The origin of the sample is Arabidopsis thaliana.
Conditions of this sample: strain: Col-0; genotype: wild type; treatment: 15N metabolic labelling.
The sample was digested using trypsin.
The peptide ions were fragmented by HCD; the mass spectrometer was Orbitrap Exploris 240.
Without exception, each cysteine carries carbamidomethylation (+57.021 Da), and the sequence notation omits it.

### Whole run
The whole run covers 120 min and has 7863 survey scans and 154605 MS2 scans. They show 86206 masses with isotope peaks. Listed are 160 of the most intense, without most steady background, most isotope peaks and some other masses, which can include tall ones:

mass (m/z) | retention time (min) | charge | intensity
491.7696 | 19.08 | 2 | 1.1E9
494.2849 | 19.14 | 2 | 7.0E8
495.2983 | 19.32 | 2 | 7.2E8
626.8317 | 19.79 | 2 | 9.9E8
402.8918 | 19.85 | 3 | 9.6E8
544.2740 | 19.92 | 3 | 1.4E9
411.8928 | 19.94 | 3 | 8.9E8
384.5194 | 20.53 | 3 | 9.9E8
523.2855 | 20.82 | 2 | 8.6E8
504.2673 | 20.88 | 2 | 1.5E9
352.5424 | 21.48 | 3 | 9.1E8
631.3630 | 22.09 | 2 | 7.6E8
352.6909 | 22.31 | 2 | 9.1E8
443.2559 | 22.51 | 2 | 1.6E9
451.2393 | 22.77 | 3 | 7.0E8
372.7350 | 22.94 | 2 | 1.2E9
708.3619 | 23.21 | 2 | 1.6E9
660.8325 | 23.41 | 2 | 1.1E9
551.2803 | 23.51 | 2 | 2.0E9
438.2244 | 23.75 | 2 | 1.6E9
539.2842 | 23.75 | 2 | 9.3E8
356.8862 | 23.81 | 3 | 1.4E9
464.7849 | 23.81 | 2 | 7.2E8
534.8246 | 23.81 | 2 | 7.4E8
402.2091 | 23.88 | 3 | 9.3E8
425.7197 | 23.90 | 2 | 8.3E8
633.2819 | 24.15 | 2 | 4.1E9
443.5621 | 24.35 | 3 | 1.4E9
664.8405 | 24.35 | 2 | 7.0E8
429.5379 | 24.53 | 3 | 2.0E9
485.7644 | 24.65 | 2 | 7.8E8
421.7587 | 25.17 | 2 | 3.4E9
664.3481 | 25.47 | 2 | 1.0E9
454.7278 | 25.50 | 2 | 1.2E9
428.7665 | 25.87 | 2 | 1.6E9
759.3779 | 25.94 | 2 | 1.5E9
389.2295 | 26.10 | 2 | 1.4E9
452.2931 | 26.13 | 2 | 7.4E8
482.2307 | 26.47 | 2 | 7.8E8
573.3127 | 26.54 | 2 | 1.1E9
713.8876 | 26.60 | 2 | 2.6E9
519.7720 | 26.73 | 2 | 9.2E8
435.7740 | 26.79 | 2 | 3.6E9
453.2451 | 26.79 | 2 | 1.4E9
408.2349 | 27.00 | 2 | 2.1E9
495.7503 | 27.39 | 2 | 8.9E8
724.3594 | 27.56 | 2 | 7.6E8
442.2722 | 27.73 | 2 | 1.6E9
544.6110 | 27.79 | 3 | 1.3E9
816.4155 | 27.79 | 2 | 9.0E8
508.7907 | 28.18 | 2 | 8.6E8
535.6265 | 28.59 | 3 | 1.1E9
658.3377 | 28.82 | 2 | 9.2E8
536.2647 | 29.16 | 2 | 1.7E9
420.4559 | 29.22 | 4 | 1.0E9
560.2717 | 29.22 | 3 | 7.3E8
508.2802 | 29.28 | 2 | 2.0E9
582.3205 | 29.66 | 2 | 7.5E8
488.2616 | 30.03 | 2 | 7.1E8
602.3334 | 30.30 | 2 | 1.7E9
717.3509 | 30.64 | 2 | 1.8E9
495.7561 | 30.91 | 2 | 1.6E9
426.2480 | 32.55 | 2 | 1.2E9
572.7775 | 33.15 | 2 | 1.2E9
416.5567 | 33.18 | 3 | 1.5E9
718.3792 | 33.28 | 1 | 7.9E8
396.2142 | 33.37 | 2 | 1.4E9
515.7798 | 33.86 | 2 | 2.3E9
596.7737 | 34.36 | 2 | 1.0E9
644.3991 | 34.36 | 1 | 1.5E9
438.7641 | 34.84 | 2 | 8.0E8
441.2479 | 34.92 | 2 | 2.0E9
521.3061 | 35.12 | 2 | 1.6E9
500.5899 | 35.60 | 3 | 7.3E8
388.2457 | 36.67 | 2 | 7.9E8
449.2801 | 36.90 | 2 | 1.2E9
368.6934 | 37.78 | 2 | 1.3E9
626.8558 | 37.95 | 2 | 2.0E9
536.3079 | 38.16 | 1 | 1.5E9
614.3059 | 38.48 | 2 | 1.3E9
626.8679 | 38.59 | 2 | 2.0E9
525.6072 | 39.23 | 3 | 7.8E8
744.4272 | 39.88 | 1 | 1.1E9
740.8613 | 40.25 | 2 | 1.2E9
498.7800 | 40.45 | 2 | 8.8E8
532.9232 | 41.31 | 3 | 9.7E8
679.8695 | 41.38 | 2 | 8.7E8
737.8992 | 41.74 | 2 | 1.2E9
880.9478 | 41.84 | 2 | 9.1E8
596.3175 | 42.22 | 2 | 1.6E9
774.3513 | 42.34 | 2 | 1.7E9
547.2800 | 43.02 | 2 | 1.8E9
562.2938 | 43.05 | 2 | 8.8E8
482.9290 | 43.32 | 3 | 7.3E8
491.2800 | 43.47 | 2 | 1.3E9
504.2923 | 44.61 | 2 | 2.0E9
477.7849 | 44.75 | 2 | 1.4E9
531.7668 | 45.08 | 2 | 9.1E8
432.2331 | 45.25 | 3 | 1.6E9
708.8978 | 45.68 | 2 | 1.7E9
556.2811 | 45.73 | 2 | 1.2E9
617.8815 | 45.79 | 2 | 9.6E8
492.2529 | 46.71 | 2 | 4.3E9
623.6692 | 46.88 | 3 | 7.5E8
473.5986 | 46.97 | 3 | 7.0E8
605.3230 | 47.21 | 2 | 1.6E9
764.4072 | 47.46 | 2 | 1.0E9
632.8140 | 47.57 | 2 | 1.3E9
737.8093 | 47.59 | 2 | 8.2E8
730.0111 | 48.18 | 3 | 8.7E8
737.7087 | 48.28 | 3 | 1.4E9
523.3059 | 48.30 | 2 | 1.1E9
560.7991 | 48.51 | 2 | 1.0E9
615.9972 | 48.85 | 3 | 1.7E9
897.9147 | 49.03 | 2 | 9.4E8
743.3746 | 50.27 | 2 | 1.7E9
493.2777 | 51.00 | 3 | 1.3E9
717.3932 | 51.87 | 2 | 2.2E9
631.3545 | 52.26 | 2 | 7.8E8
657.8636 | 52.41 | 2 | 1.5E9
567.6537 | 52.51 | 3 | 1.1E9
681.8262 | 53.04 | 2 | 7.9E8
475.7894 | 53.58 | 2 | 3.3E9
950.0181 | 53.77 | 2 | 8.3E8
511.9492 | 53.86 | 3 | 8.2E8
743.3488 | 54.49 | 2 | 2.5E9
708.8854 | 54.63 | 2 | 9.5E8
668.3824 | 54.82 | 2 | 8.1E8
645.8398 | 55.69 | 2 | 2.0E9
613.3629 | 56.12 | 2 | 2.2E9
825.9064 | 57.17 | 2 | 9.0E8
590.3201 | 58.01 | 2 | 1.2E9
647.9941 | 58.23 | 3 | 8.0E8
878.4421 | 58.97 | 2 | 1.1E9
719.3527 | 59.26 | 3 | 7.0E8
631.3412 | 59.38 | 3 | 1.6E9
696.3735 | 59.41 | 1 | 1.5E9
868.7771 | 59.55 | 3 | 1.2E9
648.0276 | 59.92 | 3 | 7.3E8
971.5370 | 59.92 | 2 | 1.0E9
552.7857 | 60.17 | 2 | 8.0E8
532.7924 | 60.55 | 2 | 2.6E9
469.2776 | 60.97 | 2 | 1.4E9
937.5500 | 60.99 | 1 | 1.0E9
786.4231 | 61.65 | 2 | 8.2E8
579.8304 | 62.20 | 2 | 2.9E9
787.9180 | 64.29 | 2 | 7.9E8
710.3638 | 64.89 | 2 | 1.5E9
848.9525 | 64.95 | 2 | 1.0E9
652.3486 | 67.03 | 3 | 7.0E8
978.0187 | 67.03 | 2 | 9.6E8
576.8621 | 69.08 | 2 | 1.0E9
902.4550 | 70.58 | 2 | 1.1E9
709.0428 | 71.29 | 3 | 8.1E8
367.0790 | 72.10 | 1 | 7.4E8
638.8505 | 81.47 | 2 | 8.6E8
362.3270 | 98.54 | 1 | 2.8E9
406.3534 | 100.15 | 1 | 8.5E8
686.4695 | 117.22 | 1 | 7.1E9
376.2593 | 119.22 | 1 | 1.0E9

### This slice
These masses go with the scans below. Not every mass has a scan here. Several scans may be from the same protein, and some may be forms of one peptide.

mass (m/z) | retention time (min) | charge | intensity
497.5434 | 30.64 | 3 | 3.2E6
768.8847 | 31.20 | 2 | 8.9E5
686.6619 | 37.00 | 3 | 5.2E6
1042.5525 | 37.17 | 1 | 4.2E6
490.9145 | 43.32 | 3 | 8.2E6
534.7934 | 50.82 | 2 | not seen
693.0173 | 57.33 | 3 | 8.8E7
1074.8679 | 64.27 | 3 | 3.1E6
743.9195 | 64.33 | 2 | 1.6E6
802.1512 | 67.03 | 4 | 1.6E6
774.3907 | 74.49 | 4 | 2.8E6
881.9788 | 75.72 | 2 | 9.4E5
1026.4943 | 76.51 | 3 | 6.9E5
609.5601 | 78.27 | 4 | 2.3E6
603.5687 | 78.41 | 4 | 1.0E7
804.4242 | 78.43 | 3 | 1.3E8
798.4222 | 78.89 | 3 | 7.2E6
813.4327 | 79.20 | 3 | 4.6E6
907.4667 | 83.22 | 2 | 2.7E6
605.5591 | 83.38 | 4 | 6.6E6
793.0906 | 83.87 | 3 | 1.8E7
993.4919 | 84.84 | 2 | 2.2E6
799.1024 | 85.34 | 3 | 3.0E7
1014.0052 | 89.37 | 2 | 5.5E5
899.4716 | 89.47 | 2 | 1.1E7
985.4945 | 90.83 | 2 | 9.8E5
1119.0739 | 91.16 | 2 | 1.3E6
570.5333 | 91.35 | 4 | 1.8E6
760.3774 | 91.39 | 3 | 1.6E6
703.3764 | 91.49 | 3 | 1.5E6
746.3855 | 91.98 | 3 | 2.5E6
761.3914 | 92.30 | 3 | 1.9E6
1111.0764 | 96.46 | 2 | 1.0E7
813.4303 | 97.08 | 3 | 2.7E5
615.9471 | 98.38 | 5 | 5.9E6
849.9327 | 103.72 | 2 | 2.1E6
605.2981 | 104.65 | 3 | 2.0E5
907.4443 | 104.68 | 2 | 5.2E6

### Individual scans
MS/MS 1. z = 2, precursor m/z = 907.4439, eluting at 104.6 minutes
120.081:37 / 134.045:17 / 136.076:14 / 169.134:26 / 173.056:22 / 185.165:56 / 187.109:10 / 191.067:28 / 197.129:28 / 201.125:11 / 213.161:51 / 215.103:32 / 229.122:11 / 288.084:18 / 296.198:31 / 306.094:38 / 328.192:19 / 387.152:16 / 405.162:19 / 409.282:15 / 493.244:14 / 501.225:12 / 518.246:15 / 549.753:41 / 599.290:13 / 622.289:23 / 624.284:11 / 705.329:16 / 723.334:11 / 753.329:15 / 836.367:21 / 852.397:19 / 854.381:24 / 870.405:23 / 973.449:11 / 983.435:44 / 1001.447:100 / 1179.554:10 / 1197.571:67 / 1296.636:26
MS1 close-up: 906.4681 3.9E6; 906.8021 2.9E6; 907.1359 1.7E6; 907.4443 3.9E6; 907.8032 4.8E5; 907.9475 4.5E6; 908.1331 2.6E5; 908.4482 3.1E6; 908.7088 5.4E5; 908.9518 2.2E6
First choice: MPTFFETFPVVLVDGD
How sure: 99%
Marked peaks: 120.081 (F immonium); 134.045 (y1); 169.134 (internal PV-CO); 173.056 (y2-H2O); 185.165 (internal VL-CO); 187.109 (internal VD-CO); 191.067 (y2); 197.129 (internal PV); 213.161 (internal VL); 215.103 (internal VD); 288.084 (y3-H2O); 296.198 (internal PVV); 306.094 (y3); 387.152 (y4-H2O); 405.162 (y4); 409.282 (internal PVVL); 493.244 (internal PTFF); 518.246 (y5); 622.289 (internal PTFFE); 624.284 (b5); 723.334 (internal PTFFET); 753.329 (b6); 836.367 (b7-H2O); 854.381 (b7); 973.449 (a8); 983.435 (b8-H2O); 1001.447 (b8); 1179.554 (b10-H2O); 1197.571 (b10); 1296.636 (b11)

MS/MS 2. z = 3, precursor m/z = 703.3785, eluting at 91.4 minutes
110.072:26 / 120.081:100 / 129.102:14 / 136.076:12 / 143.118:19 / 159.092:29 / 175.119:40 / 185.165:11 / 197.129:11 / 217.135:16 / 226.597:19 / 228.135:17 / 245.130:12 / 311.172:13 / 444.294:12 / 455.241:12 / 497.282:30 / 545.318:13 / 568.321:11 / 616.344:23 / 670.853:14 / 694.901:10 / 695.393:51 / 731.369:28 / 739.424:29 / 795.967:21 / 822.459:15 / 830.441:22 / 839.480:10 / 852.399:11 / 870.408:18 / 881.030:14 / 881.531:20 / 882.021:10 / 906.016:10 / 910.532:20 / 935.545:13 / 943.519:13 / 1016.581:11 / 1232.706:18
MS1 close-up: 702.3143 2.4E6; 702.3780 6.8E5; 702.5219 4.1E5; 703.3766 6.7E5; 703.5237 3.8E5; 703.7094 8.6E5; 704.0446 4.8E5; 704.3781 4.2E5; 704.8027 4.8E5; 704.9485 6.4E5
First choice: PTFFETFPVVLVDGDGIVR
How sure: 90%
Marked peaks: 120.081 (F immonium); 175.119 (y1); 444.294 (y4); 616.344 (y6); 731.369 (y7); 830.441 (y8); 852.399 (b7-H2O); 870.408 (b7); 943.519 (y9)

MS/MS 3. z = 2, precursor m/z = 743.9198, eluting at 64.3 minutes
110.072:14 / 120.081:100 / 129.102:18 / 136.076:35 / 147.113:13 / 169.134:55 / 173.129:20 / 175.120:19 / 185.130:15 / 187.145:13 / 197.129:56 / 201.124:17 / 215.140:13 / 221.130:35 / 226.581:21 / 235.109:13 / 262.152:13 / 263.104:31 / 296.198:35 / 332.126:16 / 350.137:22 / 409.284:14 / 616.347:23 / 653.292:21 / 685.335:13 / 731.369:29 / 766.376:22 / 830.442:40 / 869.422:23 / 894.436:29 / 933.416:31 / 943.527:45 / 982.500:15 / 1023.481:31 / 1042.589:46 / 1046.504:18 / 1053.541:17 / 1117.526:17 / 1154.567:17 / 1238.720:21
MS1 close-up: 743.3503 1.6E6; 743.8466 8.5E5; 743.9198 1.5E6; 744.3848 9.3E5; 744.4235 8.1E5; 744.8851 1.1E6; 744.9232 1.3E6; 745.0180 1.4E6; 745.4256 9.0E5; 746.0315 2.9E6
Relative to scan 2, the neutral mass is about 621.29 Da lighter. Shared peaks include scan 2's y1, y6, y7, y8 and y9.
First choice: TFPVVLVDGDGIVR
How sure: 99%
Marked peaks: 120.081 (F immonium); 175.120 (y1); 221.130 (a2); 296.198 (internal PVV); 409.284 (internal PVVL); 616.347 (y6); 731.369 (y7); 830.442 (y8); 943.527 (y9); 1042.589 (y10); 1238.720 (y12)

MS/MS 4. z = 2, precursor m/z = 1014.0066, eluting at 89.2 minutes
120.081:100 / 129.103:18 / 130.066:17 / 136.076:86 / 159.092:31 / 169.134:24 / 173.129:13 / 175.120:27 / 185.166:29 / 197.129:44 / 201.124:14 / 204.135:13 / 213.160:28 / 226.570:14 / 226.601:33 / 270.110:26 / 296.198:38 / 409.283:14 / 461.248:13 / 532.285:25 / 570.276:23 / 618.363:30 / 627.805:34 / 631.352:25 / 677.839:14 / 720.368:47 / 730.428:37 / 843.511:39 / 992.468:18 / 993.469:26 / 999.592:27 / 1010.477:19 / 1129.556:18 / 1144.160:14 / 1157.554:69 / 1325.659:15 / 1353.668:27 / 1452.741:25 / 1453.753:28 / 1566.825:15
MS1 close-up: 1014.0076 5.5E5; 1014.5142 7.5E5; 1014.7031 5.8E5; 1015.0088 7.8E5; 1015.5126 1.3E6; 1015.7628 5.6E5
First choice: RMPTFFETFPVVLVDGDG
How sure: 85%
Could also be: none of these 15%
Marked peaks: 120.081 (F immonium); 296.198 (internal PVV); 409.283 (internal PVVL); 570.276 (b9-H2O++); 627.805 (b10++); 992.468 (b8-H2O); 993.469 (b8-NH3); 1010.477 (b8); 1129.556 (a9); 1157.554 (b9); 1353.668 (b11); 1452.741 (b12); 1453.753 (b12 isotope)

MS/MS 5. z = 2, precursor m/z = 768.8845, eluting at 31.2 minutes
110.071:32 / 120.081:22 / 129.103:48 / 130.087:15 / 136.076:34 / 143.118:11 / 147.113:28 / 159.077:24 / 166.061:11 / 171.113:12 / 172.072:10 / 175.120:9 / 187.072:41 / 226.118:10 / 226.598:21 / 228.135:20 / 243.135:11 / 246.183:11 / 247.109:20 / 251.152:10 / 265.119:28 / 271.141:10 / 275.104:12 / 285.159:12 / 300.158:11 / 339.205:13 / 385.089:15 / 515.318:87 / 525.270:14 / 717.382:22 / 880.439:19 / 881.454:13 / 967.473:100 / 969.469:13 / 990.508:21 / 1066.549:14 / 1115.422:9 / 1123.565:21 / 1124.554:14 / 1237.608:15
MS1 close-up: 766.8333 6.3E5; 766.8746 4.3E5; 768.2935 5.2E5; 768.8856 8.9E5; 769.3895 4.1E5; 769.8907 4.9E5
First choice: GELNGVSYSDPATVK
How sure: 99%
Marked peaks: 129.103 (y1-H2O); 130.087 (y1-NH3); 136.076 (Y immonium); 147.113 (y1); 159.077 (a2); 172.072 (internal NG); 187.072 (b2); 228.135 (internal LN); 243.135 (internal EL); 246.183 (y2); 271.141 (internal NGV); 285.159 (internal LNG); 300.158 (b3); 515.318 (y5); 525.270 (y10-NH3++); 717.382 (y7); 880.439 (y8); 967.473 (y9); 1066.549 (y10); 1123.565 (y11); 1237.608 (y12)

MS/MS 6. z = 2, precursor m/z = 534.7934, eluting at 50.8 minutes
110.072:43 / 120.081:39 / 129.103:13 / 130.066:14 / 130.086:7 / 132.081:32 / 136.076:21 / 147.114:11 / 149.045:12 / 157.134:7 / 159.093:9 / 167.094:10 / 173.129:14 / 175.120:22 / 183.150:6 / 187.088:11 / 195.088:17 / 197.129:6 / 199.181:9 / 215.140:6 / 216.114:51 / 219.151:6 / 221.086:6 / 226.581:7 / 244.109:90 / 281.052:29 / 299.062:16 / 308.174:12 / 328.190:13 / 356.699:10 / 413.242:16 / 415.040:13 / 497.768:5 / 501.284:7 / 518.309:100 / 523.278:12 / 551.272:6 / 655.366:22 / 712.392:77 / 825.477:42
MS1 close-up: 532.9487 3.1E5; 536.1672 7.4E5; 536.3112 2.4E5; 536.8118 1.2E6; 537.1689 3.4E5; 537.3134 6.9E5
First choice: GWLGHPVFR
How sure: 99%
Marked peaks: 110.072 (H immonium); 120.081 (F immonium); 159.093 (W immonium); 167.094 (internal GH-CO); 175.120 (y1); 195.088 (internal GH); 197.129 (internal PV); 216.114 (a2); 244.109 (b2); 308.174 (internal LGH); 328.190 (y5++); 356.699 (y6++); 413.242 (y7++); 497.768 (y8-NH3++); 501.284 (y4-NH3); 518.309 (y4); 523.278 (a5); 551.272 (b5); 655.366 (y5); 712.392 (y6); 825.477 (y7)

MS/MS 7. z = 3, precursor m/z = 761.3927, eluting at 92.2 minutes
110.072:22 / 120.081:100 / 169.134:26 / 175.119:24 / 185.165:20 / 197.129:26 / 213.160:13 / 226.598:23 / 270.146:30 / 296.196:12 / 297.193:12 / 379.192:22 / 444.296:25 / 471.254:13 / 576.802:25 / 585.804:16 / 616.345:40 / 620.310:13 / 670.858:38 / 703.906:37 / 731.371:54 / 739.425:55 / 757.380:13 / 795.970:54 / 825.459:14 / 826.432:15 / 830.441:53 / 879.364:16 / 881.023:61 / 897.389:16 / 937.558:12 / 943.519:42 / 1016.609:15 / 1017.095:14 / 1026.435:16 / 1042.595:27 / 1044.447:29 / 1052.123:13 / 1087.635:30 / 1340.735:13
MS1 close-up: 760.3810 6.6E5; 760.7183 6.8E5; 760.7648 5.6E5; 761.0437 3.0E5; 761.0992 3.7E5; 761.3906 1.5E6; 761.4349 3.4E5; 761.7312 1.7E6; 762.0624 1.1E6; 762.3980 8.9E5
First choice: no confident match

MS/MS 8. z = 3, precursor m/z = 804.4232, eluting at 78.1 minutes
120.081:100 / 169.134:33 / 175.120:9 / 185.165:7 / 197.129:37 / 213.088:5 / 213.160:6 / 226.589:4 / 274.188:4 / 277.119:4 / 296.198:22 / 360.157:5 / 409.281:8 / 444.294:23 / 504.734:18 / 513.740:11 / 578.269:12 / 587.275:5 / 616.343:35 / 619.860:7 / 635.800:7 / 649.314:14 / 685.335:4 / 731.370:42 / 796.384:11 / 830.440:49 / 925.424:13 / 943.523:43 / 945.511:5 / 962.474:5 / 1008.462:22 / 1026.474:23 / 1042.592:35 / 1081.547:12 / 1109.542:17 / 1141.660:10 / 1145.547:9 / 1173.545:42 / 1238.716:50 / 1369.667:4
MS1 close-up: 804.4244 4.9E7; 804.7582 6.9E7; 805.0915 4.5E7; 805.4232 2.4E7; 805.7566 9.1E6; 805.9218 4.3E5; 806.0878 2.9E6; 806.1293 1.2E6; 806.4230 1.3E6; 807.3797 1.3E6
Compared with scan 2, this peptide measures about 303.13 Da heavier. Recurring here: scan 2's y1, y4, y6, y7, y8 and y9. Moved by the same mass: that scan's b7 to 1173.545 (b9 here).
First choice: RM(+15.99)PTFFETFPVVLVDGDGIVR
How sure: 99%
Marked peaks: 120.081 (F immonium); 169.134 (internal PV-CO); 175.120 (y1); 185.165 (internal VL-CO); 197.129 (internal PV); 213.160 (internal VL); 274.188 (y2); 277.119 (internal FE); 296.198 (internal PVV); 409.281 (internal PVVL); 444.294 (y4); 504.734 (b8-H2O++); 513.740 (b8++); 578.269 (b9-H2O++); 587.275 (b9++); 616.343 (y6); 619.860 (y12++); 635.800 (b10++); 649.314 (b5); 685.335 (b11++); 731.370 (y7); 796.384 (b6); 830.440 (y8); 925.424 (b7); 943.523 (y9); 962.474 (b8-CH4SO); 1008.462 (b8-H2O); 1026.474 (b8); 1042.592 (y10); 1109.542 (b9-CH4SO); 1141.660 (y11); 1145.547 (a9); 1173.545 (b9); 1238.716 (y12); 1369.667 (b11)

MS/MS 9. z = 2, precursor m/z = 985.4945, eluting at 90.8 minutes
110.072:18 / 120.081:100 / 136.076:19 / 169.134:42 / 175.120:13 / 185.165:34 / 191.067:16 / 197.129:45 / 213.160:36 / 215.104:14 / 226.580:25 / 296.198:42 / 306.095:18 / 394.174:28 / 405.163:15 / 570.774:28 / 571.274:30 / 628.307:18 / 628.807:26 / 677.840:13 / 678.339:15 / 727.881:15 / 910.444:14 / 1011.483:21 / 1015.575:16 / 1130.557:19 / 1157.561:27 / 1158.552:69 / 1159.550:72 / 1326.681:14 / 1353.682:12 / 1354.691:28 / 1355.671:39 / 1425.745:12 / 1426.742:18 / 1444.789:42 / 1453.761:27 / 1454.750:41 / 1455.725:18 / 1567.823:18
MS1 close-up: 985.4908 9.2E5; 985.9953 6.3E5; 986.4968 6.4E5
Against scan 1, this peptide measures about 156.10 Da heavier. Recurring here: that scan's y2, y3 and y4. Shifted by that mass: that scan's b8 to 1157.561 (b9 here), b10 to 1353.682 (b11 here).
First choice: RMPTFFETFPVVLVDGD
How sure: 65%
Could also be: none of these 35%
Marked peaks: 120.081 (F immonium); 191.067 (y2); 296.198 (internal PVV); 306.095 (y3); 405.163 (y4); 570.774 (b9-NH3++); 571.274 (b9-NH3++ isotope); 1157.561 (b9); 1353.682 (b11)

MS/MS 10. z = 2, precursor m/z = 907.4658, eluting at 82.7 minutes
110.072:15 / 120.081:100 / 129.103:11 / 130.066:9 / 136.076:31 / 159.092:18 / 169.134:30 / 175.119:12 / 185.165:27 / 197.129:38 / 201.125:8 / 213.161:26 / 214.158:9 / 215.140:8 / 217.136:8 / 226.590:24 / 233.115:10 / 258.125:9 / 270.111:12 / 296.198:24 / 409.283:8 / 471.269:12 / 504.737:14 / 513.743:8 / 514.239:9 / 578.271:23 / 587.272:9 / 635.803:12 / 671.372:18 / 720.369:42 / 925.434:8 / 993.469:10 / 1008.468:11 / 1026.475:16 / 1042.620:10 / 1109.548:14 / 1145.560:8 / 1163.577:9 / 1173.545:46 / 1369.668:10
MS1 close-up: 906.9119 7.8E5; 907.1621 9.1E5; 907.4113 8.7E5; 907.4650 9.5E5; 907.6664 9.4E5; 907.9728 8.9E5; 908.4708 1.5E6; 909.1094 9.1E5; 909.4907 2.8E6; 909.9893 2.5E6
Compared with scan 8, this peptide measures about 597.33 Da lighter. The peaks in common include that scan's b7, b8, b8++, b9, b9++, b10++ and b11. Shifted by that mass: scan 8's y8 to 233.115 (y2 here).
First choice: RM(+15.99)PTFFETFPVVLVD
How sure: 80%
Could also be: none of these 20%
Marked peaks: 120.081 (F immonium); 233.115 (y2); 296.198 (internal PVV); 409.283 (internal PVVL); 504.737 (b8-H2O++); 513.743 (b8++); 578.271 (b9-H2O++); 587.272 (b9++); 635.803 (b10++); 925.434 (b7); 1008.468 (b8-H2O); 1026.475 (b8); 1109.548 (b9-CH4SO); 1173.545 (b9); 1369.668 (b11)

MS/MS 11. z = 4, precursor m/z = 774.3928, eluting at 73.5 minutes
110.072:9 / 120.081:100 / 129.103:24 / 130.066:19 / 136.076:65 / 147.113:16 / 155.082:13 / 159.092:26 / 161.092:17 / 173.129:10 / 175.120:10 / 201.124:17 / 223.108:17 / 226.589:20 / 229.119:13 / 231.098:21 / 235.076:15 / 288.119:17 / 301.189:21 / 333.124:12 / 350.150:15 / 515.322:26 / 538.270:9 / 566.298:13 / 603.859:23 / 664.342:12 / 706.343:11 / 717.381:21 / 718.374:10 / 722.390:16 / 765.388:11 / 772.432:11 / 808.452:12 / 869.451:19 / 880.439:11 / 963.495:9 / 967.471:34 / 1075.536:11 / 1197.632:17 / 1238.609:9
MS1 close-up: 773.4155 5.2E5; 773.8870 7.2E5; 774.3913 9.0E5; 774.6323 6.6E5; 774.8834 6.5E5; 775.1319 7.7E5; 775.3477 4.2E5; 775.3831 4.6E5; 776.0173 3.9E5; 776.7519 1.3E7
Against scan 5, the neutral mass is about 1557.79 Da heavier. Recurring here: that scan's y1, y5, y7, y8 and y9.
First choice: YSVEQVGVTVEFYGGELNGVSYSDPATVK
How sure: 90%
Marked peaks: 120.081 (F immonium); 129.103 (y1-H2O); 136.076 (Y immonium); 147.113 (y1); 201.124 (y4-NH3++); 223.108 (a2); 229.119 (internal VE); 515.322 (y5); 706.343 (b6); 717.381 (y7); 880.439 (y8); 963.495 (b9); 967.471 (y9)

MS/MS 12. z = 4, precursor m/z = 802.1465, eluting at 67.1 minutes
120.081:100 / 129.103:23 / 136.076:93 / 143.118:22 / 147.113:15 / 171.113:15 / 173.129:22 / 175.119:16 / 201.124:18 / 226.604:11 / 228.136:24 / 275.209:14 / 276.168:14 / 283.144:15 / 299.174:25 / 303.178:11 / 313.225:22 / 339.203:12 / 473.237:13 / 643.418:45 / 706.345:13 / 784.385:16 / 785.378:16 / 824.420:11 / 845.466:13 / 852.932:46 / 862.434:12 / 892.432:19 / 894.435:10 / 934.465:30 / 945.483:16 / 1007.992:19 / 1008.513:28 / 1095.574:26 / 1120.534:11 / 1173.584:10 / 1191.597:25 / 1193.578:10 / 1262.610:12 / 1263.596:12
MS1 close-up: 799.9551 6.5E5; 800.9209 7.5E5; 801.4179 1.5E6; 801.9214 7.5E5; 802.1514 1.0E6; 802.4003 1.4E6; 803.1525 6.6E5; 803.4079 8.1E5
First choice: YSVEQVGVTVEFYGGELN(-17.03)GVSYSDPATVKK
How sure: 35%
Could also be: none of these 65%
Marked peaks: 120.081 (F immonium); 129.103 (y1-H2O); 136.076 (Y immonium); 147.113 (y1); 173.129 (internal VT-CO); 201.124 (internal VT); 228.136 (internal QV); 275.209 (y2); 643.418 (y6); 706.345 (b6); 824.420 (y16++); 852.932 (y17++); 862.434 (b8); 934.465 (y18++); 945.483 (b9-H2O); 1007.992 (y19++); 1095.574 (y10); 1173.584 (b11-H2O); 1191.597 (b11)

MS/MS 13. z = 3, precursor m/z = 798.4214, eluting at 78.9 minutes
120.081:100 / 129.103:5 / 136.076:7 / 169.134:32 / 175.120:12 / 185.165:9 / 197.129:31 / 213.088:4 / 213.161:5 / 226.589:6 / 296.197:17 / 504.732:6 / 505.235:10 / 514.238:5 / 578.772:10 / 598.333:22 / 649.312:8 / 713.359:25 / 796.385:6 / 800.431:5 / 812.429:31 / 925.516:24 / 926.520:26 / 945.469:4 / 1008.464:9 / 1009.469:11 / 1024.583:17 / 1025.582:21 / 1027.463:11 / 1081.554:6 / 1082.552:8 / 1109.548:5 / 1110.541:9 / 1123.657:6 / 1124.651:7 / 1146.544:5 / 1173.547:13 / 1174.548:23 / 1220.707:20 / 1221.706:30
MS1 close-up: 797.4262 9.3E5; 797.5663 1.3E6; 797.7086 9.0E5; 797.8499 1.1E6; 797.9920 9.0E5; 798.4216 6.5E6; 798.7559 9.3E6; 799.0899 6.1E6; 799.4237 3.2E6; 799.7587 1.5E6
Compared with scan 8, the neutral mass is about 18.01 Da lighter. The peaks in common include scan 8's b5, b6, b9 and y1. Moved by the same mass: that scan's y6 to 598.333, y7 to 713.359, y8 to 812.429, y9 to 925.516, y10 to 1024.583.
First choice: RM(+15.99)PTFFETFPVVLVDGD(-18.01)GIVR
How sure: 80%
Could also be: none of these 20%
Marked peaks: 120.081 (F immonium); 169.134 (internal PV-CO); 175.120 (y1); 185.165 (internal VL-CO); 197.129 (internal PV); 213.161 (internal VL); 296.197 (internal PVV); 504.732 (b8-H2O++); 598.333 (y6); 649.312 (b5); 713.359 (y7); 796.385 (b6); 812.429 (y8); 925.516 (y9); 926.520 (y9 isotope); 1008.464 (b8-H2O); 1009.469 (b8-H2O isotope); 1024.583 (y10); 1025.582 (y10 isotope); 1109.548 (b9-CH4SO); 1123.657 (y11); 1124.651 (y11 isotope); 1173.547 (b9); 1220.707 (y12); 1221.706 (y12 isotope)

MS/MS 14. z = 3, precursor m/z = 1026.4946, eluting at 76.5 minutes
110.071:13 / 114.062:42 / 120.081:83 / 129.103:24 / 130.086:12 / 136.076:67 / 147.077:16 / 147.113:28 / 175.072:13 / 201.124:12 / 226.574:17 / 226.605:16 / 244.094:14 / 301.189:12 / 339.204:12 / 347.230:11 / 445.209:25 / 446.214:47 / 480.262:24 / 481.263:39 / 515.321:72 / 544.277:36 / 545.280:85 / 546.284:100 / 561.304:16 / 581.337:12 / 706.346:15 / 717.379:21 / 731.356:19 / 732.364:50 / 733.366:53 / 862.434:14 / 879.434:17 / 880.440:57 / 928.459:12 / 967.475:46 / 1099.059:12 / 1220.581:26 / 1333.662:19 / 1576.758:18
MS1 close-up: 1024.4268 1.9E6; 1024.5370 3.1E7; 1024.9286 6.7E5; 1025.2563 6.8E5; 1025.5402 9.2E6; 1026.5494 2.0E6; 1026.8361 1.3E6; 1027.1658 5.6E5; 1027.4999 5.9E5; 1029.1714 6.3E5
First choice: YSVEQVGVTVEFYGGELN(-17.03)GVSYSDPATVK
How sure: 40%
Could also be: none of these 60%
Marked peaks: 120.081 (F immonium); 129.103 (y1-H2O); 130.086 (y1-NH3); 136.076 (Y immonium); 147.113 (y1); 201.124 (y4-NH3++); 244.094 (internal GGE); 347.230 (y3); 515.321 (y5); 706.346 (b6); 717.379 (y7); 862.434 (b8); 880.440 (y8); 967.475 (y9); 1220.581 (y12); 1333.662 (y13); 1576.758 (y16)

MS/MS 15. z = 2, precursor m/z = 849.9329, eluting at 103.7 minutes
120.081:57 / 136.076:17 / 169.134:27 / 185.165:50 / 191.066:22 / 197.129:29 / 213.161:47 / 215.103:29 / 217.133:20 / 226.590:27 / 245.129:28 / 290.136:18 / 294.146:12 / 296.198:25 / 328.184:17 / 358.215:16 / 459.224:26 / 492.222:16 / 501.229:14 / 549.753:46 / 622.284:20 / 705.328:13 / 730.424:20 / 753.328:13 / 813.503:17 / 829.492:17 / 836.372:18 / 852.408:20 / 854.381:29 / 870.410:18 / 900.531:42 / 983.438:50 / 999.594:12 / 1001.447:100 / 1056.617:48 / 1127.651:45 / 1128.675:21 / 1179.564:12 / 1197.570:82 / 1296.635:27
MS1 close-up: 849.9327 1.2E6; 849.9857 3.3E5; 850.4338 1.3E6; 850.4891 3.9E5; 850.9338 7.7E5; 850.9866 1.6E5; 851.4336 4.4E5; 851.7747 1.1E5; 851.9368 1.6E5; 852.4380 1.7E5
Compared with scan 1, this peptide measures about 115.02 Da lighter. Shared peaks include that scan's b6, b7, b8, b10 and b11. Shifted by that mass: that scan's y3 to 191.066 (y2 here), y4 to 290.136 (y3 here).
First choice: MPTFFETFPVVLVDG
How sure: 98%
Marked peaks: 120.081 (F immonium); 191.066 (y2); 290.136 (y3); 296.198 (internal PVV); 753.328 (b6); 836.372 (b7-H2O); 854.381 (b7); 983.438 (b8-H2O); 1001.447 (b8); 1179.564 (b10-H2O); 1197.570 (b10); 1296.635 (b11)

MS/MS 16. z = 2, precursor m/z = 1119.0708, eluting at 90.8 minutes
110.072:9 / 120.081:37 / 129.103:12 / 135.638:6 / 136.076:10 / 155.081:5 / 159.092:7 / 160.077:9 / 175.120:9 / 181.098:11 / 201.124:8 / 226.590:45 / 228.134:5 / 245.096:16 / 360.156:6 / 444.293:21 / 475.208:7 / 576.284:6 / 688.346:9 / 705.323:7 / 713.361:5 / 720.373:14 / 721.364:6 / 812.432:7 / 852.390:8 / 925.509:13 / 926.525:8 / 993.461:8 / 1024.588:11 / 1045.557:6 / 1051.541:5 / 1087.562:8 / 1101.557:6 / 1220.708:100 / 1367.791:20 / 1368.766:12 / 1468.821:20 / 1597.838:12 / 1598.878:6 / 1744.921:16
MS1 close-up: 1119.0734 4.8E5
First choice: M(+15.99)PTFFETFPVVLVD(-18.01)GDGIVR
How sure: 45%
Could also be: M(+15.99)PTFFETFPVVLVDGD(-18.01)GIVR 45%
These differ only in where the modification sits.
Marked peaks for the leading candidate: 120.081 (F immonium); 175.120 (y1); 181.098 (b2-CH4SO); 245.096 (b2); 444.293 (y4); 475.208 (b4-H2O); 576.284 (b5-CH4SO); 705.323 (b6-CH4SO); 713.361 (y7); 812.432 (y8); 925.509 (y9); 1024.588 (y10); 1045.557 (y19++); 1220.708 (y12); 1367.791 (y13); 1468.821 (y14); 1597.838 (y15); 1744.921 (y16)

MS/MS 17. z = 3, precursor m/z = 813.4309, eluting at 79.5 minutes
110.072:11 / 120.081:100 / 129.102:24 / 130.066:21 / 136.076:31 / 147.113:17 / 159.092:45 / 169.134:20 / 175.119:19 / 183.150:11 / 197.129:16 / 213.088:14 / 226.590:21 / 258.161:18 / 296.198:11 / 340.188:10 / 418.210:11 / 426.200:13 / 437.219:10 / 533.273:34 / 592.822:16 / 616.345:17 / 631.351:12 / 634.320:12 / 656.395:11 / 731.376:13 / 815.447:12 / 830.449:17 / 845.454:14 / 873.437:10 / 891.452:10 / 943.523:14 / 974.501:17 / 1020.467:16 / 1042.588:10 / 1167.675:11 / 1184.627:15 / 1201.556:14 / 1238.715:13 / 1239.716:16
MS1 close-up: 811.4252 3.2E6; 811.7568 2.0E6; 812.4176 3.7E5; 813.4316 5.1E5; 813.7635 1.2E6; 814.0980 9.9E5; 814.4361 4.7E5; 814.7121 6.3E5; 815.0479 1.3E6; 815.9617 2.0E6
First choice: (+43.01)-RMPTFFETFPVVLVDGDGIVR
How sure: 35%
Could also be: none of these 65%
Marked peaks: 120.081 (F immonium); 175.119 (y1); 296.198 (internal PVV); 616.345 (y6); 731.376 (y7); 830.449 (y8); 845.454 (b14-H2O++); 943.523 (y9); 1042.588 (y10); 1238.715 (y12); 1239.716 (y12 isotope)

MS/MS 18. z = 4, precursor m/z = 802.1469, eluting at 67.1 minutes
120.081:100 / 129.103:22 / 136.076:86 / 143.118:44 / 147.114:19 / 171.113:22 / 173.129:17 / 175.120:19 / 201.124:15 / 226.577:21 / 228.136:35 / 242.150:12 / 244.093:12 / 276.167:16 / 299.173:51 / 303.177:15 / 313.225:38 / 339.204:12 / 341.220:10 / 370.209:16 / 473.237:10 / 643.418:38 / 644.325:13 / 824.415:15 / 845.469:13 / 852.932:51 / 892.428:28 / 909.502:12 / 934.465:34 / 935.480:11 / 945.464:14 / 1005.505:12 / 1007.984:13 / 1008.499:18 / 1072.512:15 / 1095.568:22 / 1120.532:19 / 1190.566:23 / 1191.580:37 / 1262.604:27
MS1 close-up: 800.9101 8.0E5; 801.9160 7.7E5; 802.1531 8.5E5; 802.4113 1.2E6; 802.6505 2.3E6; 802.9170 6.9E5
First choice: YSVEQVGVTVEFYGGELN(-17.03)GVSYSDPATVKK
How sure: 35%
Could also be: none of these 65%
Marked peaks: 120.081 (F immonium); 129.103 (y1-H2O); 136.076 (Y immonium); 147.114 (y1); 173.129 (internal VT-CO); 201.124 (internal VT); 228.136 (internal QV); 244.093 (internal GGE); 643.418 (y6); 824.415 (y16++); 845.469 (y8); 852.932 (y17++); 934.465 (y18++); 945.464 (b9-H2O); 1007.984 (y19++); 1072.512 (y20++); 1095.568 (y10); 1191.580 (b11)

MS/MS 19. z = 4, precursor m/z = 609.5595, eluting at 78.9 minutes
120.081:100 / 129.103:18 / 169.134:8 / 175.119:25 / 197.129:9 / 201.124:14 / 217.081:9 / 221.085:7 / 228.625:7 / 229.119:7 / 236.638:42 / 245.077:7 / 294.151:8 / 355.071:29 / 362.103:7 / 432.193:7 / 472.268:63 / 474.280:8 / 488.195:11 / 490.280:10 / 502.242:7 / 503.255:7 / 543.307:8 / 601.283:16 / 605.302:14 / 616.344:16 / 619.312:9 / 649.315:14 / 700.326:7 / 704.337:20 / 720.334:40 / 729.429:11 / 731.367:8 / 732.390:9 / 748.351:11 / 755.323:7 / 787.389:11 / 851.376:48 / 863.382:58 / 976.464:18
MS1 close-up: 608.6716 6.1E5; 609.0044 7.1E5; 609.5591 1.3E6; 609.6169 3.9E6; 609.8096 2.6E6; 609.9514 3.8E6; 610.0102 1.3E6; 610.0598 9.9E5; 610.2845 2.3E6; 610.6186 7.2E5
First choice: RM(+15.99)PTFFETFPVVLVDGDGIVR plus an aluminium ion in place of three protons (+23.958 Da), site not determined
How sure: 40%
Could also be: none of these 60%
Marked peaks: 120.081 (F immonium); 175.119 (y1); 502.242 (b4); 605.302 (p-NH3++++); 616.344 (y6); 649.315 (b5); 732.390 (b6-CH4SO); 755.323 (y7)

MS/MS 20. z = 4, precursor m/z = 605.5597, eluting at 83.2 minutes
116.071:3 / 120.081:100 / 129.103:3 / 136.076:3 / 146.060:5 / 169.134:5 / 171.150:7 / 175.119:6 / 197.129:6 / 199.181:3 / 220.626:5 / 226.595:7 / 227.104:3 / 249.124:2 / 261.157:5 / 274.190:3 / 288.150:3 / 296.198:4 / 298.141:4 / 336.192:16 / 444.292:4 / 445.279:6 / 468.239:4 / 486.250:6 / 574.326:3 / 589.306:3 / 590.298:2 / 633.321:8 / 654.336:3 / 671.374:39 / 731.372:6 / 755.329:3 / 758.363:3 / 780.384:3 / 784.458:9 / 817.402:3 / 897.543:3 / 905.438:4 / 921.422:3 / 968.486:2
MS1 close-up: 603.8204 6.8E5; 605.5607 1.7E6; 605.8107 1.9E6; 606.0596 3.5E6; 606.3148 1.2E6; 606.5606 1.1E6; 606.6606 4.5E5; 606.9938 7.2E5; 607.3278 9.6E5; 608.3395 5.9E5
First choice: RMPTFFETFPVVLVDGDGIVR, carrying an aluminium ion in place of three protons (+23.958 Da) at an undetermined site
How sure: 40%
Could also be: none of these 60%
Marked peaks: 120.081 (F immonium); 169.134 (internal PV-CO); 175.119 (y1); 197.129 (internal PV); 249.124 (internal TF); 274.190 (y2); 288.150 (b2); 296.198 (internal PVV); 444.292 (y4); 468.239 (b4-H2O); 486.250 (b4); 633.321 (b5); 755.329 (y7); 780.384 (b6)

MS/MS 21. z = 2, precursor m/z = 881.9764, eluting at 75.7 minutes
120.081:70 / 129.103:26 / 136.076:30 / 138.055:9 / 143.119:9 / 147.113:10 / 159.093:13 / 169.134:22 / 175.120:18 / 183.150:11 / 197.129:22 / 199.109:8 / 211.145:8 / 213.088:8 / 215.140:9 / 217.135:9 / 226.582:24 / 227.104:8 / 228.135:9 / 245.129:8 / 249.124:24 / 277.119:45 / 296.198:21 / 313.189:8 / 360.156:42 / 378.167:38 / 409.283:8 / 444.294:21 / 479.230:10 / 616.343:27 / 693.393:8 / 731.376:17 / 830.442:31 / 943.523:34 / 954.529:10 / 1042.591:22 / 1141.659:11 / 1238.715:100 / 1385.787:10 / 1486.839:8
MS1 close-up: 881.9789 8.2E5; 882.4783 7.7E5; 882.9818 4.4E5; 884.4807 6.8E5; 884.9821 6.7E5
Relative to scan 3, the neutral mass is about 276.11 Da heavier. The peaks in common include that scan's y1, y6, y7, y8, y9, y10 and y12.
First choice: FETFPVVLVDGDGIVR
How sure: 99%
Marked peaks: 120.081 (F immonium); 169.134 (internal PV-CO); 175.120 (y1); 197.129 (internal PV); 217.135 (internal FP-CO); 245.129 (internal FP); 249.124 (a2); 277.119 (b2); 296.198 (internal PVV); 360.156 (b3-H2O); 378.167 (b3); 409.283 (internal PVVL); 444.294 (y4); 616.343 (y6); 693.393 (y13++); 731.376 (y7); 830.442 (y8); 943.523 (y9); 1042.591 (y10); 1141.659 (y11); 1238.715 (y12); 1385.787 (y13); 1486.839 (y14)

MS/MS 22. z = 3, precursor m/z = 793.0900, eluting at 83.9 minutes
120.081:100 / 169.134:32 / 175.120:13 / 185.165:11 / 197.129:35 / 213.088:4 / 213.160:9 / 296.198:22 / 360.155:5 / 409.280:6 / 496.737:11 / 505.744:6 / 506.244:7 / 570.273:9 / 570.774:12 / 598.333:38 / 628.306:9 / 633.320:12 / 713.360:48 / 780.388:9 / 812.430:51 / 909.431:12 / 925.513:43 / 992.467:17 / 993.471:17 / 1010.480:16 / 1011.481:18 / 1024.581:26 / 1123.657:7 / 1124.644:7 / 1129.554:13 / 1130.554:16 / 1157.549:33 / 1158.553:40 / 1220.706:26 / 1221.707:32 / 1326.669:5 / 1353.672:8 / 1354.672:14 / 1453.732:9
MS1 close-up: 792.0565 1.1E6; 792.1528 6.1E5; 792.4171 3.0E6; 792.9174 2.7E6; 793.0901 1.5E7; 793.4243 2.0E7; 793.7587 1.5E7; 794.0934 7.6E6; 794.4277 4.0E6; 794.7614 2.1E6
Relative to scan 4, this peptide measures about 350.25 Da heavier. The peaks in common include scan 4's b8, b9 and b11.
First choice: RMPTFFETFPVVLVDGD(-18.01)GIVR
How sure: 80%
Could also be: none of these 20%
Marked peaks: 120.081 (F immonium); 169.134 (internal PV-CO); 175.120 (y1); 185.165 (internal VL-CO); 197.129 (internal PV); 213.160 (internal VL); 296.198 (internal PVV); 409.280 (internal PVVL); 496.737 (b8-H2O++); 505.744 (b8++); 506.244 (b8++ isotope); 570.273 (b9-H2O++); 570.774 (b9-H2O++ isotope); 598.333 (y6); 633.320 (b5); 713.360 (y7); 780.388 (b6); 812.430 (y8); 909.431 (b7); 925.513 (y9); 992.467 (b8-H2O); 993.471 (b8-H2O isotope); 1010.480 (b8); 1011.481 (b8 isotope); 1024.581 (y10); 1123.657 (y11); 1129.554 (a9); 1130.554 (a9 isotope); 1157.549 (b9); 1158.553 (b9 isotope); 1220.706 (y12); 1221.707 (y12 isotope); 1353.672 (b11)

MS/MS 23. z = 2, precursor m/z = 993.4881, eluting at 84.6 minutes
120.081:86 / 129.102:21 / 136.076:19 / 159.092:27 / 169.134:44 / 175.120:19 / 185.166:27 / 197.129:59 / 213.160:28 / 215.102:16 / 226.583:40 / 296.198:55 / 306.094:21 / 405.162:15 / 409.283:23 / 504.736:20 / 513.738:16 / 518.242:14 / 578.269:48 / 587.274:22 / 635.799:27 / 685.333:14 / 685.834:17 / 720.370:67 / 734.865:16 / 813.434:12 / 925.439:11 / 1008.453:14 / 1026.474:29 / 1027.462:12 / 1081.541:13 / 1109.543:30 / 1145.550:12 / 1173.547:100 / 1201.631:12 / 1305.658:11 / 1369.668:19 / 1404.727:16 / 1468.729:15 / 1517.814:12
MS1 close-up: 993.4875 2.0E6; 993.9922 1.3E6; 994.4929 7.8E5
Against scan 8, this peptide measures about 425.29 Da lighter. The peaks in common include scan 8's b7, b8, b8++, b9, b9++, b10++, b11 and b11++. Shifted by that mass: that scan's y8 to 405.162 (y4 here), y9 to 518.242 (y5 here), y12 to 813.434 (y8 here).
First choice: RM(+15.99)PTFFETFPVVLVDGD
How sure: 95%
Marked peaks: 120.081 (F immonium); 169.134 (internal PV-CO); 185.166 (internal VL-CO); 197.129 (internal PV); 213.160 (internal VL); 215.102 (internal VD); 296.198 (internal PVV); 306.094 (y3); 405.162 (y4); 409.283 (internal PVVL); 504.736 (b8-H2O++); 513.738 (b8++); 518.242 (y5); 578.269 (b9-H2O++); 587.274 (b9++); 635.799 (b10++); 685.333 (b11++); 685.834 (b11++ isotope); 734.865 (b12++); 813.434 (y8); 925.439 (b7); 1008.453 (b8-H2O); 1026.474 (b8); 1109.543 (b9-CH4SO); 1145.550 (a9); 1173.547 (b9); 1305.658 (b11-CH4SO); 1369.668 (b11); 1404.727 (b12-CH4SO); 1468.729 (b12); 1517.814 (b13-CH4SO)

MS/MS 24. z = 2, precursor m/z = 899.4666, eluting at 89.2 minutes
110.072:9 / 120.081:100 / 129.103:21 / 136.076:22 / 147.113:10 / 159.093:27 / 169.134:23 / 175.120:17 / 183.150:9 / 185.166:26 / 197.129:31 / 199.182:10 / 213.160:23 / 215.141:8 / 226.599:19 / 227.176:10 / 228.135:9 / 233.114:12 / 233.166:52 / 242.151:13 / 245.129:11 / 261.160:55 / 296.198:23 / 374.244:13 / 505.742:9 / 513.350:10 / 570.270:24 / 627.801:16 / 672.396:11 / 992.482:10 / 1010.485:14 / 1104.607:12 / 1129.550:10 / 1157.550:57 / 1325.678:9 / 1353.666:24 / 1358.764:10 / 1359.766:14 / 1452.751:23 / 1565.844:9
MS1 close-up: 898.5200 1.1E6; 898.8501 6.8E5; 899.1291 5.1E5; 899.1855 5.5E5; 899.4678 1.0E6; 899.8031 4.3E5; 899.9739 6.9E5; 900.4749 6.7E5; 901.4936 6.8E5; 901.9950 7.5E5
Against scan 4, this peptide measures about 229.08 Da lighter. Recurring here: scan 4's b8, b9, b10++, b11 and b12.
First choice: RMPTFFETFPVVLVD
How sure: 80%
Could also be: none of these 20%
Marked peaks: 120.081 (F immonium); 233.114 (y2); 296.198 (internal PVV); 505.742 (b8++); 570.270 (b9-H2O++); 627.801 (b10++); 992.482 (b8-H2O); 1010.485 (b8); 1129.550 (a9); 1157.550 (b9); 1325.678 (a11); 1353.666 (b11); 1452.751 (b12); 1565.844 (b13)

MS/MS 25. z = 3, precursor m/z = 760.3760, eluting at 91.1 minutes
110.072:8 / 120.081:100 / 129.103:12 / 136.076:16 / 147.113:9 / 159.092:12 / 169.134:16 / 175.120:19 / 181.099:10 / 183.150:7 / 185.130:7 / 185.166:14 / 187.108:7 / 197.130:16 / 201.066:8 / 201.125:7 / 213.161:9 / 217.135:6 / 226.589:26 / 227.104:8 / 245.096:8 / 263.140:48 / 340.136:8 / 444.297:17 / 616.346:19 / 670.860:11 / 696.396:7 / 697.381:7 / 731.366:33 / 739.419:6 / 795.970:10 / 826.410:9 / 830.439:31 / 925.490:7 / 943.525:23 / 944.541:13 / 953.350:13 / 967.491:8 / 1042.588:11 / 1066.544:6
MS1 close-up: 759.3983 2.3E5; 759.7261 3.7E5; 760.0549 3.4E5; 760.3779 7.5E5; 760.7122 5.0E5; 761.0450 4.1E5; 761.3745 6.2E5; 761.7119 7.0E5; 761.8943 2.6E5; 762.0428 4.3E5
Against scan 8, this peptide measures about 132.14 Da lighter. Shared peaks include that scan's y1, y4, y6, y7, y8, y9 and y10.
First choice: M(+15.99)PTFFETFPVVLVDGDGIVR with an aluminium ion in place of three protons (+23.958 Da) (unlocalised)
How sure: 85%
Could also be: none of these 15%
Marked peaks: 120.081 (F immonium); 169.134 (internal PV-CO); 175.120 (y1); 181.099 (b2-CH4SO); 185.166 (internal VL-CO); 197.130 (internal PV); 213.161 (internal VL); 245.096 (b2); 444.297 (y4); 616.346 (y6); 731.366 (y7); 830.439 (y8); 943.525 (y9); 967.491 (y17++); 1042.588 (y10); 1066.544 (y19++)

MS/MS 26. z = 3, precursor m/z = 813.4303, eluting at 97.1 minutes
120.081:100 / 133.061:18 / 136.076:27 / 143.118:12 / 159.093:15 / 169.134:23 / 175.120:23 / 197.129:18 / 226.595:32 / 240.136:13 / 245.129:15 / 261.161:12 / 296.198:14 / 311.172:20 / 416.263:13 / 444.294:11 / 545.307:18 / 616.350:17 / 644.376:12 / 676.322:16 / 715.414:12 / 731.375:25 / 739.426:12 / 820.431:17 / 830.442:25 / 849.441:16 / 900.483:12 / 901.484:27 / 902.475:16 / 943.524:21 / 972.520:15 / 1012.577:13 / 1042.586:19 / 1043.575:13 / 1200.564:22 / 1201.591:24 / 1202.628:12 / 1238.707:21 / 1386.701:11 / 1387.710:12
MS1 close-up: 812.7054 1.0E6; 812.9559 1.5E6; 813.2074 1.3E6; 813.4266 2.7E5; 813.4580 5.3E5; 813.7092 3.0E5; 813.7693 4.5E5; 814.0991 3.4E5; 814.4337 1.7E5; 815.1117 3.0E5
First choice: (+43.01)-RMPTFFETFPVVLVDGDGIVR
How sure: 35%
Could also be: none of these 65%
Marked peaks: 120.081 (F immonium); 175.120 (y1); 296.198 (internal PVV); 444.294 (y4); 616.350 (y6); 676.322 (b5); 731.375 (y7); 830.442 (y8); 943.524 (y9); 1042.586 (y10); 1200.564 (b9); 1238.707 (y12)

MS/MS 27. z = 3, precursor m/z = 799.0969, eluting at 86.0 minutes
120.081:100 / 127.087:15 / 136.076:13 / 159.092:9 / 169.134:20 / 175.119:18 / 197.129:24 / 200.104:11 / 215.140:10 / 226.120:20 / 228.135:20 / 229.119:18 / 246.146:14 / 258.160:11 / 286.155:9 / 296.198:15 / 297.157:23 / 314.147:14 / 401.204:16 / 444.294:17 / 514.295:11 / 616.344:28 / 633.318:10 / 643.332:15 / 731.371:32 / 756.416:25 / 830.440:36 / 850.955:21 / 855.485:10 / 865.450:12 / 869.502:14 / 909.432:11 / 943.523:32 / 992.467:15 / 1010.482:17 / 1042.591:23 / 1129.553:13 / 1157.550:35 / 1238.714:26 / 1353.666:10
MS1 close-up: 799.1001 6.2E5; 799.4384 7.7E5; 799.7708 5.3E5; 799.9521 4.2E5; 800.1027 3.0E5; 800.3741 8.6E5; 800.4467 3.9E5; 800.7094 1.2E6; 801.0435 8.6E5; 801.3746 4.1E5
Against scan 8, the neutral mass is about 15.98 Da lighter. Shared peaks include scan 8's y1, y4, y6, y7, y8, y9, y10 and y12. Shifted by that mass: that scan's b7 to 909.432, b8 to 1010.482, b9 to 1157.550, b11 to 1353.666.
First choice: RMPTFFETFPVVLVDGDGIVR
How sure: 99%
Marked peaks: 120.081 (F immonium); 169.134 (internal PV-CO); 175.119 (y1); 197.129 (internal PV); 296.198 (internal PVV); 444.294 (y4); 616.344 (y6); 633.318 (b5); 731.371 (y7); 830.440 (y8); 909.432 (b7); 943.523 (y9); 992.467 (b8-H2O); 1010.482 (b8); 1042.591 (y10); 1129.553 (a9); 1157.550 (b9); 1238.714 (y12); 1353.666 (b11)

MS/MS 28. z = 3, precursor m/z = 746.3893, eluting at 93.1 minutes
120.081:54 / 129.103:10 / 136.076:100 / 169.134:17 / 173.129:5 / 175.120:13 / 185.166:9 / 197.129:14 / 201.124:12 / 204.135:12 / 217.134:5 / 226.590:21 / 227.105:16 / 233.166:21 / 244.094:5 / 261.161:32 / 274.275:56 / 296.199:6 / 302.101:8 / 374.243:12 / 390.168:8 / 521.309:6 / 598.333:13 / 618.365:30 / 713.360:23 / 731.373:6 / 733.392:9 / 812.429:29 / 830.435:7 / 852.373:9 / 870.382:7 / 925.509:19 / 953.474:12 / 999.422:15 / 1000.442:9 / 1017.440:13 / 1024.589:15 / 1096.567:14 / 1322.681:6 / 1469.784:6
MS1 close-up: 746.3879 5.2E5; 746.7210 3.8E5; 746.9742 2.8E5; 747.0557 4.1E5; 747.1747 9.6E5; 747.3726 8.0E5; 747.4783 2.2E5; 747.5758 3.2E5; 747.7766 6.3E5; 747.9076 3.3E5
First choice: no peptide assigned

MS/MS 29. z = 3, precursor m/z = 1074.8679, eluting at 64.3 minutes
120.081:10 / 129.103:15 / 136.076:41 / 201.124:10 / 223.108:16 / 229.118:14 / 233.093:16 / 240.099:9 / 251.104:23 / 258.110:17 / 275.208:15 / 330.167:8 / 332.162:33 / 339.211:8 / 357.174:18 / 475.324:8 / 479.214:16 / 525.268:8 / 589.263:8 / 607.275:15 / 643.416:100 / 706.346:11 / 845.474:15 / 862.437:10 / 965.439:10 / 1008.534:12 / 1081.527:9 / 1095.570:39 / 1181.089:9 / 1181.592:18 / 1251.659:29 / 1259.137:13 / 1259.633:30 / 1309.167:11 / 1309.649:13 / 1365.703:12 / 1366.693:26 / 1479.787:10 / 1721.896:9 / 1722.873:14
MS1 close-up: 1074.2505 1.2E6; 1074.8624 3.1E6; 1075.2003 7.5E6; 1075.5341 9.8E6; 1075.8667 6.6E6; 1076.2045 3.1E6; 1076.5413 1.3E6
First choice: YSVEQVGVTVEFYGGELNGVSYSDPATVKK
How sure: 90%
Marked peaks: 120.081 (F immonium); 129.103 (y1-H2O); 136.076 (Y immonium); 201.124 (internal VT); 223.108 (a2); 229.118 (internal VE); 233.093 (b2-H2O); 240.099 (internal EQ-H2O); 251.104 (b2); 258.110 (internal EQ); 275.208 (y2); 330.167 (internal TVE); 332.162 (b3-H2O); 475.324 (y4); 479.214 (b4); 589.263 (b5-H2O); 607.275 (b5); 643.416 (y6); 706.346 (b6); 845.474 (y8); 862.437 (b8); 1008.534 (y9); 1095.570 (y10); 1181.089 (y22++); 1181.592 (y22++ isotope); 1251.659 (y12); 1259.137 (y24++); 1259.633 (y24++ isotope); 1365.703 (y13)

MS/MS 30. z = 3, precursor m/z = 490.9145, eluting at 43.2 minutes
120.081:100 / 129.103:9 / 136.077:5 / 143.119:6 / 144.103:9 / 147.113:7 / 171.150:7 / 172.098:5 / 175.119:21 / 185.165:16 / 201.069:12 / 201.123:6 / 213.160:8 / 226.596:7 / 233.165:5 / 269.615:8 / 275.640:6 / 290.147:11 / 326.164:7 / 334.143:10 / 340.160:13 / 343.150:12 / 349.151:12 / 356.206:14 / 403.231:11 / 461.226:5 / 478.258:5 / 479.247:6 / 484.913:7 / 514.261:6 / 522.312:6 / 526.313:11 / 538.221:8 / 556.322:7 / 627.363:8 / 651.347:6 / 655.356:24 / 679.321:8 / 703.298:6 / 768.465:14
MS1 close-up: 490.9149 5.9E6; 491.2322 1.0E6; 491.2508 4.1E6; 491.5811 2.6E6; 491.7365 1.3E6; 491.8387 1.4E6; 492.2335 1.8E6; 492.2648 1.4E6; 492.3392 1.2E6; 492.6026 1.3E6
First choice: RAQLGEIFELDR with an aluminium ion in place of three protons (+23.958 Da) (unlocalised)
How sure: 90%
Marked peaks: 120.081 (F immonium); 175.119 (y1); 290.147 (y2); 340.160 (b6++); 356.206 (b3); 403.231 (y3); 484.913 (p-H2O+++); 514.261 (y4-H2O); 526.313 (b5)

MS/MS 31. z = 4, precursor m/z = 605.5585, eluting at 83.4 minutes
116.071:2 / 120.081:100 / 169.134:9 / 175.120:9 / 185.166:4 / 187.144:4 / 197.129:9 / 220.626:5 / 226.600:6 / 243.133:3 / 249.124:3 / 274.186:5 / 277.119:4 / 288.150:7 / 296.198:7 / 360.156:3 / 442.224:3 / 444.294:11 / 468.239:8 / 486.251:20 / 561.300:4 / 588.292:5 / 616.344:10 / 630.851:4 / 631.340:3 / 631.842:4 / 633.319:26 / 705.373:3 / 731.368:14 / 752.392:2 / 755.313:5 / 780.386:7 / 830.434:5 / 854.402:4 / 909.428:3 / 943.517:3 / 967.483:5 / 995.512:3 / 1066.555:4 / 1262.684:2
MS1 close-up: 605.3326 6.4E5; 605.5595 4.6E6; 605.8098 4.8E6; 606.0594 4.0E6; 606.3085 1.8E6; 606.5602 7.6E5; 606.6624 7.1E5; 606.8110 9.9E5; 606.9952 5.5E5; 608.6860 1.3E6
First choice: not identified

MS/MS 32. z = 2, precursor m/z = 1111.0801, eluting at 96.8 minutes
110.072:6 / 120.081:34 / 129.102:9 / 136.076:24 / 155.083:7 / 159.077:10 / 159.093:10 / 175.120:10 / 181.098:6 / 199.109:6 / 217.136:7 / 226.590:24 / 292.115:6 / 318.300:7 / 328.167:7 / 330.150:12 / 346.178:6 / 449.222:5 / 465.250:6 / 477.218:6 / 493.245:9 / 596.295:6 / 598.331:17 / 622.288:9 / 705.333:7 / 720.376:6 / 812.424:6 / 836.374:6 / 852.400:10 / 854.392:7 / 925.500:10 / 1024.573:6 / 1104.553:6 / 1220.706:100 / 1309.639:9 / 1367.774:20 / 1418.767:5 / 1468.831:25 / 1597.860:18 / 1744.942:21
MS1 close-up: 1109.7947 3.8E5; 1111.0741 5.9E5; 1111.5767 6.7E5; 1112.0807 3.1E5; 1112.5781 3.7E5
Relative to scan 1, the neutral mass is about 407.27 Da heavier. Shared peaks include that scan's b7. Shifted by that mass: scan 1's y2 to 598.331 (y6 here), y4 to 812.424 (y8 here), y5 to 925.500 (y9 here).
First choice: MPTFFETFPVVLVDGD(-18.01)GIVR
How sure: 80%
Could also be: none of these 20%
Marked peaks: 120.081 (F immonium); 175.120 (y1); 181.098 (internal PT-H2O); 199.109 (internal PT); 328.167 (internal PTF-H2O); 330.150 (b3); 346.178 (internal PTF); 449.222 (a4); 477.218 (b4); 493.245 (internal PTFF); 598.331 (y6); 622.288 (internal PTFFE); 812.424 (y8); 836.374 (b7-H2O); 854.392 (b7); 925.500 (y9); 1024.573 (y10); 1220.706 (y12); 1367.774 (y13); 1468.831 (y14); 1597.860 (y15); 1744.942 (y16)

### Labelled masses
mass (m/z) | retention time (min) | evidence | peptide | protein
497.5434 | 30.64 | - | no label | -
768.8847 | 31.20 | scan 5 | GELNGVSYSDPATVK | psbB
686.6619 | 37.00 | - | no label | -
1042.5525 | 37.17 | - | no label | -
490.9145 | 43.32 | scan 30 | RAQLGEIFELDR with an aluminium ion in place of three protons (+23.958 Da) (unlocalised) | psbB
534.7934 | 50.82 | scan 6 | GWLGHPVFR | psbB
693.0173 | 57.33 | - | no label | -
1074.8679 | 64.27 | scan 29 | YSVEQVGVTVEFYGGELNGVSYSDPATVKK | psbB
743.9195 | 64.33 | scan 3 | TFPVVLVDGDGIVR | psbB
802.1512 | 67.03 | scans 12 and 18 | YSVEQVGVTVEFYGGELN(-17.03)GVSYSDPATVKK (only a guess) | psbB, if the peptide is right
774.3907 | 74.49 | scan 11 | YSVEQVGVTVEFYGGELNGVSYSDPATVK | psbB
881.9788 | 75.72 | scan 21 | FETFPVVLVDGDGIVR | psbB
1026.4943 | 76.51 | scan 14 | YSVEQVGVTVEFYGGELN(-17.03)GVSYSDPATVK (only a guess) | psbB, if the peptide is right
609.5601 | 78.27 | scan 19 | RM(+15.99)PTFFETFPVVLVDGDGIVR and an aluminium ion in place of three protons (+23.958 Da), position not fixed by the fragments (only a guess) | psbB, if the peptide is right
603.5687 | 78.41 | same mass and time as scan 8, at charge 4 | RM(+15.99)PTFFETFPVVLVDGDGIVR | psbB
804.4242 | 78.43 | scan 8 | RM(+15.99)PTFFETFPVVLVDGDGIVR | psbB
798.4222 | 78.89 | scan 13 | RM(+15.99)PTFFETFPVVLVDGD(-18.01)GIVR (uncertain) | psbB, if the peptide is right
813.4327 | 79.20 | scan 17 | (+43.01)-RMPTFFETFPVVLVDGDGIVR (only a guess) | psbB, if the peptide is right
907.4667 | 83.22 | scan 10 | RM(+15.99)PTFFETFPVVLVD (uncertain) | psbB, if the peptide is right
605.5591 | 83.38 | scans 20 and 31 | RMPTFFETFPVVLVDGDGIVR, carrying an aluminium ion in place of three protons (+23.958 Da) at an undetermined site (only a guess) | psbB, if the peptide is right
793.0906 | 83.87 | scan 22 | RMPTFFETFPVVLVDGD(-18.01)GIVR (uncertain) | psbB, if the peptide is right
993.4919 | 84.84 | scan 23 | RM(+15.99)PTFFETFPVVLVDGD | psbB
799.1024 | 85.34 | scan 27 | RMPTFFETFPVVLVDGDGIVR | psbB
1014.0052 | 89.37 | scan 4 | RMPTFFETFPVVLVDGDG | psbB
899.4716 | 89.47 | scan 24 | RMPTFFETFPVVLVD (uncertain) | psbB, if the peptide is right
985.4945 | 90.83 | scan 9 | RMPTFFETFPVVLVDGD (uncertain) | psbB, if the peptide is right
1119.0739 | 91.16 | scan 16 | M(+15.99)PTFFETFPVVLVD(-18.01)GDGIVR (site uncertain) | psbB
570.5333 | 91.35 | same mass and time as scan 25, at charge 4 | M(+15.99)PTFFETFPVVLVDGDGIVR and an aluminium ion in place of three protons (+23.958 Da), position not fixed by the fragments | psbB
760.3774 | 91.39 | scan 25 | M(+15.99)PTFFETFPVVLVDGDGIVR plus an aluminium ion in place of three protons (+23.958 Da), site not determined | psbB
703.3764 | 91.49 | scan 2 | PTFFETFPVVLVDGDGIVR | psbB
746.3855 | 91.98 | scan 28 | no label | -
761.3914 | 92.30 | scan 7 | no label | -
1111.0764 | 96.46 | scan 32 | MPTFFETFPVVLVDGD(-18.01)GIVR (uncertain) | psbB, if the peptide is right
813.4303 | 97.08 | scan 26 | (+43.01)-RMPTFFETFPVVLVDGDGIVR (only a guess) | psbB, if the peptide is right
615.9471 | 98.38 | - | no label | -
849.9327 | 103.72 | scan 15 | MPTFFETFPVVLVDG | psbB
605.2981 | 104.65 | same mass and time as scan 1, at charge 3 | MPTFFETFPVVLVDGD | psbB
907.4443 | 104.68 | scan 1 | MPTFFETFPVVLVDGD | psbB

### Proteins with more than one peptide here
- Scans 1, 2, 3, 4, 5, 6, 8, 11, 15, 16, 21, 23, 25, 27, 29 and 30: 14 peptides of Photosystem II CP47 reaction center protein (psbB, P56777). These scans cover residues 339-347, 358-378, 390-419 and 423-434 of its 508 residues. Scans 9, 10, 12, 13, 14, 17, 18, 19, 20, 22, 24, 26 and 32 may belong here too.